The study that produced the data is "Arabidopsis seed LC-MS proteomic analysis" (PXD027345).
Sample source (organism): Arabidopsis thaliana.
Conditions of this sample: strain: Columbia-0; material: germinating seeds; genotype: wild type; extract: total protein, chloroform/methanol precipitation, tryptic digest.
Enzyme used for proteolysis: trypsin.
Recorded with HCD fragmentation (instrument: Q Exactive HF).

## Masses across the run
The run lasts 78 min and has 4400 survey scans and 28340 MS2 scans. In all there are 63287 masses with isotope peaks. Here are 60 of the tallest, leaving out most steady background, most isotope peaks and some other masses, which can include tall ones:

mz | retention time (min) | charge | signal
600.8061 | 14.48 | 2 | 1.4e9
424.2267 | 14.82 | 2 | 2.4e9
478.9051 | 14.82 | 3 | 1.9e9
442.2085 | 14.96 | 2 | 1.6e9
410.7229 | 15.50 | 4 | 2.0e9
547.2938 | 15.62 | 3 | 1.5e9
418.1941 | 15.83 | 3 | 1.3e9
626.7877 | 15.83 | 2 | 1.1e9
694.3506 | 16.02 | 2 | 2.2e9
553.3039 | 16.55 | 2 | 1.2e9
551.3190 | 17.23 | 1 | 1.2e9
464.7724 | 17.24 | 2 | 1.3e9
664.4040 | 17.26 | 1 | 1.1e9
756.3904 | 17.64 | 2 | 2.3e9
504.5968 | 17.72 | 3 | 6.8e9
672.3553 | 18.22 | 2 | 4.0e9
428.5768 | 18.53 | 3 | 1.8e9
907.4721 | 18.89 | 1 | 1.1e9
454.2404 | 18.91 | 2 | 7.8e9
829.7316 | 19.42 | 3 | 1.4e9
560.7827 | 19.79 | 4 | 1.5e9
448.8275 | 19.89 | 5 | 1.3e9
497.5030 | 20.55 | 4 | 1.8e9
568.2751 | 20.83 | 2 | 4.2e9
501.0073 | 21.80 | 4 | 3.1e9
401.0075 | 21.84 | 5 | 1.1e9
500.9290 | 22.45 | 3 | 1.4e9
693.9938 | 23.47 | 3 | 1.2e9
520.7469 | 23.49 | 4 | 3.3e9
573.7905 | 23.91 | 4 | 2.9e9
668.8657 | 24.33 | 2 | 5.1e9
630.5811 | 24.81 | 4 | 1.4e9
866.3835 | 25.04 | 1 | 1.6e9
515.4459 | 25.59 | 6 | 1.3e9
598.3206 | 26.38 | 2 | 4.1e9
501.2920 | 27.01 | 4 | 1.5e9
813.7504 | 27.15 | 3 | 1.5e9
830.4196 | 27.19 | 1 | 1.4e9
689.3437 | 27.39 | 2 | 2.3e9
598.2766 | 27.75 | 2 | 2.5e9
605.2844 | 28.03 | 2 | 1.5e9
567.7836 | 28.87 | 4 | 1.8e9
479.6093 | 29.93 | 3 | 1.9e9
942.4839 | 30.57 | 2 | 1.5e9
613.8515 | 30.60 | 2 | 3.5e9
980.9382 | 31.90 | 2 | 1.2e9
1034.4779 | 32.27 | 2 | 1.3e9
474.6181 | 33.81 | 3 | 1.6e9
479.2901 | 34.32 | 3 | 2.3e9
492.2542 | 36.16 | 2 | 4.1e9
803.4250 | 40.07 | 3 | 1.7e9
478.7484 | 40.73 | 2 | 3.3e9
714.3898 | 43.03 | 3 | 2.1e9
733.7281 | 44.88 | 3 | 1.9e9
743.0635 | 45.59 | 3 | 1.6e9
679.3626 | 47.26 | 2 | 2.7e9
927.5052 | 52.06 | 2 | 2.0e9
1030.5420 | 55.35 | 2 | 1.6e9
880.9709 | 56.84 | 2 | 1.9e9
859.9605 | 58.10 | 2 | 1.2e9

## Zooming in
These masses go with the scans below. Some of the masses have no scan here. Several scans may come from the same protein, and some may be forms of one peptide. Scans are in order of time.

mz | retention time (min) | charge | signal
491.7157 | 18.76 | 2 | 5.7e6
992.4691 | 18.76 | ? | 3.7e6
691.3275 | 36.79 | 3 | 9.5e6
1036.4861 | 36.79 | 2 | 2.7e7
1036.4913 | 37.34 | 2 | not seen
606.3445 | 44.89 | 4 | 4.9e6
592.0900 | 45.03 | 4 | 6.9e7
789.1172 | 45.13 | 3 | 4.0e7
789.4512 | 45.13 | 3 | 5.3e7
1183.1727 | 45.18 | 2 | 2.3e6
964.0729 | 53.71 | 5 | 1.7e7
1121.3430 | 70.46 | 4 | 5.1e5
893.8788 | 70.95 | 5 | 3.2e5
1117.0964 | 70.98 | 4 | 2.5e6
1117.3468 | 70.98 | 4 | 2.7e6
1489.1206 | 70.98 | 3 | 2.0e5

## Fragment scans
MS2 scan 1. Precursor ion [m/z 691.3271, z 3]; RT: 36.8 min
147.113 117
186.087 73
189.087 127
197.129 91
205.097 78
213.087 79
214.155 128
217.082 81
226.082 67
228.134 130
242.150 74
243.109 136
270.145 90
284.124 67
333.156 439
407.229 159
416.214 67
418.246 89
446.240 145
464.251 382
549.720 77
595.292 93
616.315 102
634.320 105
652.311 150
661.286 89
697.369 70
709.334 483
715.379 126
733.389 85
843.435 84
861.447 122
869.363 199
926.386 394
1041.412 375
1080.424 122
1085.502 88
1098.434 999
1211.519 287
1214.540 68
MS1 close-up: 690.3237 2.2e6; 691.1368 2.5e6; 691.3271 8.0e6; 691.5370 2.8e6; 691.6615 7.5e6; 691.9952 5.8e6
Sequence: FGQISTVQIGN(deam)GC(cam)GGMGPYK
Estimated probability: 0.99
Protein: Vicilin-like seed storage protein At4g36700 (At4g36700, F4JQG6)
Labelled peaks:
147.113,y1
407.229,y3
464.251,y4
595.292,y5
652.311,y6
709.334,y7
869.363,y8
926.386,y9
1041.412,y10
1098.434,y11
549.720,y11^2+
1211.519,y12
205.097,b2
333.156,b3
446.240,b4
634.320,b6
733.389,b7
861.447,b8
616.315,b6-H2O
715.379,b7-H2O
843.435,b8-H2O
418.246,a4
186.087,int(GQ)
189.087,int(ST)
214.155,int(QI-CO)
228.134,int(VQ)
242.150,int(QI)
416.214,int(STVQ)

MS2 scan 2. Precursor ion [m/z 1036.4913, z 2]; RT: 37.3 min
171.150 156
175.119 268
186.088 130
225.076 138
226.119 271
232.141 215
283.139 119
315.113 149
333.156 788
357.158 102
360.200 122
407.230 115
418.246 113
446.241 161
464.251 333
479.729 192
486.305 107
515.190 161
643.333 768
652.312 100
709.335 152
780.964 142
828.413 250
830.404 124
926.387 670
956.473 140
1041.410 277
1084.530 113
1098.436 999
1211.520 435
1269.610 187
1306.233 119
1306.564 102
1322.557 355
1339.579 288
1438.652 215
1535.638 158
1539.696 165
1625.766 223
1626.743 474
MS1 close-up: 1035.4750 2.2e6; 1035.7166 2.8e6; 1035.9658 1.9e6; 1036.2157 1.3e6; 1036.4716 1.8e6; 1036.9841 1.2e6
The same neutral mass as scan 1, in a different charge state. Recurring here: that scan's y3, y4, y6, y7, y9, y10, y11 and y12.
Sequence: FGQISTVQIGN(deam)GC(cam)GGMGPYK
Estimated probability: 0.99
Protein: Vicilin-like seed storage protein At4g36700 (At4g36700, F4JQG6)
Labelled peaks:
407.230,y3
464.251,y4
652.312,y6
709.335,y7
926.387,y9
1041.410,y10
1098.436,y11
1211.520,y12
1339.579,y13
1438.652,y14
1539.696,y15
333.156,b3
446.241,b4
1322.557,y13-NH3
418.246,a4
186.088,int(GQ)

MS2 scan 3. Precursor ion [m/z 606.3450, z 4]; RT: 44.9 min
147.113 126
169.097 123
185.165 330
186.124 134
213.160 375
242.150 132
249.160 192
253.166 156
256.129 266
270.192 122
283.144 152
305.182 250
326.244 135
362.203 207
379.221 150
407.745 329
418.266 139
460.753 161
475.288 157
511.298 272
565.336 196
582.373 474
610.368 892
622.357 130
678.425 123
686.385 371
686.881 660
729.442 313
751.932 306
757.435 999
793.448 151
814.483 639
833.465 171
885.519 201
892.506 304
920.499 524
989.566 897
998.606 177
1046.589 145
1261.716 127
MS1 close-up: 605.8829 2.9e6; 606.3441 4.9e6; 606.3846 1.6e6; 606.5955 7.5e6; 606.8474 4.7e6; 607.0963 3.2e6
Sequence: LRPGSVFYLQSK(cam)PVDIFLGTK
Estimated probability: 0.70
Other candidates: something else 0.30
Protein: Vicilin-like seed storage protein At4g36700 (At4g36700, F4JQG6), if the peptide is right
Labelled peaks:
147.113,y1
305.182,y3
418.266,y4
565.336,y5
678.425,y6
793.448,y7
892.506,y8
989.566,y9
1261.716,y11
751.932,y13^2+
833.465,y14^2+
270.192,b2
511.298,b5
610.368,b6
757.435,b7
379.221,b7^2+
920.499,b8
460.753,b8^2+
622.357,y11-H2O^2+
686.385,y12-H2O^2+
686.881,y12-NH3^2+
253.166,b2-NH3
582.373,a6
729.442,a7
242.150,int(LQ)

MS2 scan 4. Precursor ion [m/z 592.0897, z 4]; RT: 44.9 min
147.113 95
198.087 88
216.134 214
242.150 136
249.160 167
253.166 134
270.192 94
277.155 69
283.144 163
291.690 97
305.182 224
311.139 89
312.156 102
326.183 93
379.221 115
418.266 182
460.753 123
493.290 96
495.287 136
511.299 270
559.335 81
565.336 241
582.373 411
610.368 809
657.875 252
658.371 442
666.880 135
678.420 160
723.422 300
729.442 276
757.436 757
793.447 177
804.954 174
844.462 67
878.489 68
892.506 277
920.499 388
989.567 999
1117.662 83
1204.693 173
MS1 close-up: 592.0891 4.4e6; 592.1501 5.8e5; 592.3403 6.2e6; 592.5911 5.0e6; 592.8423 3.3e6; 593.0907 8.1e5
Sequence: LRPGSVFYLQSKPVDIFLGTK
Estimated probability: 0.99
Protein: Vicilin-like seed storage protein At4g36700 (At4g36700, F4JQG6)
Labelled peaks:
147.113,y1
305.182,y3
418.266,y4
565.336,y5
678.420,y6
793.447,y7
892.506,y8
989.567,y9
495.287,y9^2+
1117.662,y10
559.335,y10^2+
1204.693,y11
666.880,y12^2+
723.422,y13^2+
804.954,y14^2+
878.489,y15^2+
270.192,b2
511.299,b5
610.368,b6
757.436,b7
379.221,b7^2+
920.499,b8
460.753,b8^2+
844.462,b15^2+
657.875,y12-H2O^2+
658.371,y12-NH3^2+
253.166,b2-NH3
493.290,b5-H2O
582.373,a6
729.442,a7
216.134,int(SK)
242.150,int(LQ)
249.160,int(YL-CO)
277.155,int(YL)
283.144,int(FY-CO)
311.139,int(FY)
312.156,int(PVD)

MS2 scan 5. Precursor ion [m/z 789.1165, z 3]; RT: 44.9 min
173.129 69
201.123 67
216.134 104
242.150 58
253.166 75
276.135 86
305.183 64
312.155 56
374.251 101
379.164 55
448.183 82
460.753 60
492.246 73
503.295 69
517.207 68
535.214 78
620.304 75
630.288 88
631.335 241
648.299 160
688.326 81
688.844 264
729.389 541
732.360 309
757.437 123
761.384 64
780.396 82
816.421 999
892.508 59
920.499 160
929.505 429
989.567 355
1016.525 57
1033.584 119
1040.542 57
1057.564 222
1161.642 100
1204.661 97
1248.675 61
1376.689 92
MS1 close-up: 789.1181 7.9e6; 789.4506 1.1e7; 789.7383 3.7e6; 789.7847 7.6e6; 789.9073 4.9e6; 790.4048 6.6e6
Same neutral mass as scan 4, at another charge and at about the same time. Shared peaks include that scan's b7, b8, b8^2+, y3, y8 and y9.
Sequence: LRPGSVFYLQSKPVDIFLGTK
Estimated probability: 0.90
Protein: Vicilin-like seed storage protein At4g36700 (At4g36700, F4JQG6)
Labelled peaks:
305.183,y3
892.508,y8
989.567,y9
757.437,b7
920.499,b8
460.753,b8^2+
1033.584,b9
1161.642,b10
1248.675,b11
201.123,y4-NH3^2+
253.166,b2-NH3
312.155,int(PVD)
492.246,int(YLQS)

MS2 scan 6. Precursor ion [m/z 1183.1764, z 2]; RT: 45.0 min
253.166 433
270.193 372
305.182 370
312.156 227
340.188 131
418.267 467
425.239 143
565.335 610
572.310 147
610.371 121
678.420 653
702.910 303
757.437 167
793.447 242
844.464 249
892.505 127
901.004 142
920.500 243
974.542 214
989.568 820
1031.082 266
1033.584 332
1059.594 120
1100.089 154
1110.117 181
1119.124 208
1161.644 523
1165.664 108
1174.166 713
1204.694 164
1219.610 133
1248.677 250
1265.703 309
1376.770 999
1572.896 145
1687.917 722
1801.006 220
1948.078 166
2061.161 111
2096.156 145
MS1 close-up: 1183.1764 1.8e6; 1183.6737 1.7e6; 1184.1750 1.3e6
The same neutral mass as scan 4, in a different charge state and at about the same time. Shared peaks include scan 4's b15^2+, y3, y4, y5, y6, y7, y9 and y11.
Sequence: LRPGSVFYLQSKPVDIFLGTK
Estimated probability: 0.99
Protein: Vicilin-like seed storage protein At4g36700 (At4g36700, F4JQG6)
Labelled peaks:
305.182,y3
418.267,y4
565.335,y5
678.420,y6
793.447,y7
989.568,y9
1204.694,y11
2096.156,y19
270.193,b2
610.371,b6
757.437,b7
920.500,b8
1033.584,b9
1161.644,b10
1248.677,b11
1376.770,b12
1572.896,b14
1687.917,b15
844.464,b15^2+
1801.006,b16
901.004,b16^2+
1948.078,b17
974.542,b17^2+
2061.161,b18
1031.082,b18^2+
1059.594,b19^2+
1110.117,b20^2+
253.166,b2-NH3
892.505,a8
1174.166,precursor-H2O^2+
312.156,int(PVD)
425.239,int(PVDI)
572.310,int(PVDIF)

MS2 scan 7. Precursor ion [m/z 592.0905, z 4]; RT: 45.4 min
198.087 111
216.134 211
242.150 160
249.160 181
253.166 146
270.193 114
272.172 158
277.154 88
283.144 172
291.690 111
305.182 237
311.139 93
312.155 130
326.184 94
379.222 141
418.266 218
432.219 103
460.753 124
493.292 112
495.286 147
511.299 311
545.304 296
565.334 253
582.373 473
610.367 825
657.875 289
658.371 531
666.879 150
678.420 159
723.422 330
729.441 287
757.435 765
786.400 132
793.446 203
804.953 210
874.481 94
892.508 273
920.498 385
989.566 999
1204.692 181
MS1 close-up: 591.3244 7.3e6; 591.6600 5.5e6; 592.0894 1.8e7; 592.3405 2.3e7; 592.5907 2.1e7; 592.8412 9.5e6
Same precursor as scan 4. The peaks in common include that scan's y7, y8, y9, y9^2+, y11, y12^2+, y13^2+ and y14^2+.
Sequence: LRPGSVFYLQSKPVDIFLGTK
Estimated probability: 0.99
Protein: Vicilin-like seed storage protein At4g36700 (At4g36700, F4JQG6)
Labelled peaks:
305.182,y3
418.266,y4
565.334,y5
678.420,y6
793.446,y7
892.508,y8
989.566,y9
495.286,y9^2+
1204.692,y11
666.879,y12^2+
723.422,y13^2+
804.953,y14^2+
270.193,b2
511.299,b5
610.367,b6
757.435,b7
379.222,b7^2+
920.498,b8
460.753,b8^2+
657.875,y12-H2O^2+
658.371,y12-NH3^2+
253.166,b2-NH3
493.292,b5-H2O
582.373,a6
729.441,a7
216.134,int(SK)
242.150,int(LQ)
249.160,int(YL-CO)
277.154,int(YL)
283.144,int(FY-CO)
311.139,int(FY)
312.155,int(PVD)

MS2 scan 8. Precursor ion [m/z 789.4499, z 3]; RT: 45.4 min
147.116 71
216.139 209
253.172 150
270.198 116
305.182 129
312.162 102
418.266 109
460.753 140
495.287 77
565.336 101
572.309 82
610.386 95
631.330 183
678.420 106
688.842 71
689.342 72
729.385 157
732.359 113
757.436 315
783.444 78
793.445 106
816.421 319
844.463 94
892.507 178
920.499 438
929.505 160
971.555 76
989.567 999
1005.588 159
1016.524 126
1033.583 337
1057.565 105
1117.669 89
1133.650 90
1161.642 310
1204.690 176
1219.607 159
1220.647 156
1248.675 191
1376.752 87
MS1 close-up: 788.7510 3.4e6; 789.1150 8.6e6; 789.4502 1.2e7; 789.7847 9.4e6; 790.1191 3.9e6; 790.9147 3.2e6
Sequence: LRPGSVFYLQSKPVDIFLGTK via the M+1 peak
Estimated probability: 0.99
Protein: Vicilin-like seed storage protein At4g36700 (At4g36700, F4JQG6)
Labelled peaks:
305.182,y3
418.266,y4
565.336,y5
678.420,y6
793.445,y7
892.507,y8
989.567,y9
495.287,y9^2+
1117.669,y10
1204.690,y11
757.436,b7
920.499,b8
460.753,b8^2+
1033.583,b9
1161.642,b10
1248.675,b11
844.463,b15^2+
1005.588,a9
1133.650,a10
783.444,precursor-NH3^3+
572.309,int(PVDIF)

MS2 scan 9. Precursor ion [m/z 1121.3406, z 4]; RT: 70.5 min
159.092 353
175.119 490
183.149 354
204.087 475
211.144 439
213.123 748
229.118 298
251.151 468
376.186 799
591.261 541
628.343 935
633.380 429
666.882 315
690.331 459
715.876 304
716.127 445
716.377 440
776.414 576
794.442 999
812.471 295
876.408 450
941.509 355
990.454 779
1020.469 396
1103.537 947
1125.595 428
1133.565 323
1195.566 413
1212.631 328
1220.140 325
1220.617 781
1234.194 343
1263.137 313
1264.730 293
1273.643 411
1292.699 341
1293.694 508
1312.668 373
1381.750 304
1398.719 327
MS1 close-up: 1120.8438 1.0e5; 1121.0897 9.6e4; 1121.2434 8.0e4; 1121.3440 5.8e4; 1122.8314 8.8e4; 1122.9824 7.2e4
Sequence: IHSITLEPNTILLPLLLHSDM(ox)VFFVDSGSGILNWVDEEAK via the M+3 peak
Estimated probability: 0.85
Other candidates: something else 0.15
Protein: Vicilin-like seed storage protein At4g36700 (At4g36700, F4JQG6)
Labelled peaks:
591.261,y5
690.331,y6
876.408,y7
990.454,y8
1103.537,y9
1273.643,y11
251.151,b2
794.442,b7
666.882,b12^2+
1234.194,b22^2+
159.092,Imm-W

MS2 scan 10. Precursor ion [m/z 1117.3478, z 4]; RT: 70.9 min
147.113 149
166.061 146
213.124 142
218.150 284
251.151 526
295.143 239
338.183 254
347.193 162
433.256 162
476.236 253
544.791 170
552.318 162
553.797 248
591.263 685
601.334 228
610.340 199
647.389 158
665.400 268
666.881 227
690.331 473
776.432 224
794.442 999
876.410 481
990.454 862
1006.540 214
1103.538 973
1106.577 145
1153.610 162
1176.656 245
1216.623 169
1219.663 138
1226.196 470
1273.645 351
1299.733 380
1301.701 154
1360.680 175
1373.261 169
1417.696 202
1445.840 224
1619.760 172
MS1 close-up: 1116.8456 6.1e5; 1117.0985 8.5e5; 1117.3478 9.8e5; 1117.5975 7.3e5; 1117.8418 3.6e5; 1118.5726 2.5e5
Sequence: IHSITLEPNTILLPLLLHSDMVFFVDSGSGILNWVDEEAK via the M+3 peak
Estimated probability: 0.99
Protein: Vicilin-like seed storage protein At4g36700 (At4g36700, F4JQG6)
Labelled peaks:
147.113,y1
218.150,y2
347.193,y3
476.236,y4
591.263,y5
690.331,y6
876.410,y7
990.454,y8
1103.538,y9
1216.623,y10
1273.645,y11
1360.680,y12
1417.696,y13
1619.760,y15
1153.610,y31^3+
251.151,b2
338.183,b3
552.318,b5
665.400,b6
794.442,b7
1106.577,b10
553.797,b10^2+
1219.663,b11
610.340,b11^2+
666.881,b12^2+
1445.840,b13
1176.656,b21^2+
1226.196,b22^2+
1299.733,b23^2+
1373.261,b24^2+
433.256,b4-H2O
647.389,b6-H2O
776.432,b7-H2O
544.791,b10-H2O^2+
601.334,b11-H2O^2+
295.143,int(FF)

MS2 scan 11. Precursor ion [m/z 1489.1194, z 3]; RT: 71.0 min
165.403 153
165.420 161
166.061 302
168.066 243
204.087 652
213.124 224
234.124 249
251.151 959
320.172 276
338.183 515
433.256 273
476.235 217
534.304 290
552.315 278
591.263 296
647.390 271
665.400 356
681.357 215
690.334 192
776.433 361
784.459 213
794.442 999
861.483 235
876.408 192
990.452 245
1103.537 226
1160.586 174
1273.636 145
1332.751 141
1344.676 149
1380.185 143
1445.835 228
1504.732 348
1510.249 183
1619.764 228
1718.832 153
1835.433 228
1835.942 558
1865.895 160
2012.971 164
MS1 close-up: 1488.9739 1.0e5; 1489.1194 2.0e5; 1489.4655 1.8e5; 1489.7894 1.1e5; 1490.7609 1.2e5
Sequence: IHSITLEPNTILLPLLLHSDMVFFVDSGSGILNWVDEEAK via the M+2 peak
Estimated probability: 0.90
Protein: Vicilin-like seed storage protein At4g36700 (At4g36700, F4JQG6)
Labelled peaks:
476.235,y4
591.263,y5
690.334,y6
876.408,y7
990.452,y8
1103.537,y9
1273.636,y11
1504.732,y14
1619.764,y15
1718.832,y16
1865.895,y17
2012.971,y18
1835.433,y33^2+
251.151,b2
338.183,b3
552.315,b5
665.400,b6
794.442,b7
1332.751,b12
1445.835,b13
320.172,b3-H2O
433.256,b4-H2O
534.304,b5-H2O
647.390,b6-H2O
776.433,b7-H2O
1835.942,y33^2+ isotope

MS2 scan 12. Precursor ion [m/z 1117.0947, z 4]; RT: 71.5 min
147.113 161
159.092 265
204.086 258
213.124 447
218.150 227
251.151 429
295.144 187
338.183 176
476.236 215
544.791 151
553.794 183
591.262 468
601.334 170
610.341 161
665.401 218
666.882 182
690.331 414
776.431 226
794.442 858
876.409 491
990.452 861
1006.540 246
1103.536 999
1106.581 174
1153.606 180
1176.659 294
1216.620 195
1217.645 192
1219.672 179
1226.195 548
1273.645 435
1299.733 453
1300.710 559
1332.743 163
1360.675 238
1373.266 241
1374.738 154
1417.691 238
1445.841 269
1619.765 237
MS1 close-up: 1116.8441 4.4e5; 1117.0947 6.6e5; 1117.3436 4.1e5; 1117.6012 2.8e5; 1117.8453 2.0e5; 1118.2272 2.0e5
Sequence: IHSITLEPNTILLPLLLHSDMVFFVDSGSGILNWVDEEAK via the M+2 peak
Estimated probability: 0.99
Protein: Vicilin-like seed storage protein At4g36700 (At4g36700, F4JQG6)
Labelled peaks:
147.113,y1
218.150,y2
476.236,y4
591.262,y5
690.331,y6
876.409,y7
990.452,y8
1103.536,y9
1216.620,y10
1273.645,y11
1360.675,y12
1417.691,y13
1619.765,y15
1153.606,y31^3+
251.151,b2
338.183,b3
665.401,b6
794.442,b7
1106.581,b10
553.794,b10^2+
1219.672,b11
610.341,b11^2+
1332.743,b12
666.882,b12^2+
1445.841,b13
1176.659,b21^2+
1226.195,b22^2+
1299.733,b23^2+
1373.266,b24^2+
776.431,b7-H2O
544.791,b10-H2O^2+
601.334,b11-H2O^2+
295.144,int(FF)
159.092,Imm-W

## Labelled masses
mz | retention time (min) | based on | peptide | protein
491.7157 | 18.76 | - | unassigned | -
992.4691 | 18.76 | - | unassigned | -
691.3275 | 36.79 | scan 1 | FGQISTVQIGN(deam)GC(cam)GGMGPYK | At4g36700
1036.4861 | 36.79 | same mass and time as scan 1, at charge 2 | FGQISTVQIGN(deam)GC(cam)GGMGPYK | At4g36700
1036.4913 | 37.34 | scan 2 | FGQISTVQIGN(deam)GC(cam)GGMGPYK | At4g36700
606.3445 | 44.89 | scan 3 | LRPGSVFYLQSK(cam)PVDIFLGTK (uncertain) | At4g36700, if the peptide is right
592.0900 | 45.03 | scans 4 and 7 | LRPGSVFYLQSKPVDIFLGTK | At4g36700
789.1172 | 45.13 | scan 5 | LRPGSVFYLQSKPVDIFLGTK | At4g36700
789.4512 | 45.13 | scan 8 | LRPGSVFYLQSKPVDIFLGTK via the M+1 peak | At4g36700
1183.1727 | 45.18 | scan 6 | LRPGSVFYLQSKPVDIFLGTK | At4g36700
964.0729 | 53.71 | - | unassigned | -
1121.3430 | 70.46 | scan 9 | IHSITLEPNTILLPLLLHSDM(ox)VFFVDSGSGILNWVDEEAK via the M+3 peak | At4g36700
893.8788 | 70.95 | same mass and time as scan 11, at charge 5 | IHSITLEPNTILLPLLLHSDMVFFVDSGSGILNWVDEEAK via the M+2 peak | At4g36700
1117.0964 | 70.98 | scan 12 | IHSITLEPNTILLPLLLHSDMVFFVDSGSGILNWVDEEAK via the M+2 peak | At4g36700
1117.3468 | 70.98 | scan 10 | IHSITLEPNTILLPLLLHSDMVFFVDSGSGILNWVDEEAK via the M+3 peak | At4g36700
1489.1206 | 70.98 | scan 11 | IHSITLEPNTILLPLLLHSDMVFFVDSGSGILNWVDEEAK via the M+2 peak | At4g36700

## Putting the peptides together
- Scans 1, 2, 4, 5, 6, 7, 8, 9, 10, 11 and 12: 3 peptides of Vicilin-like seed storage protein At4g36700 (At4g36700, F4JQG6). These scans cover residues 62-121 and 133-153 of its 522 residues. Scan 3 may belong here too.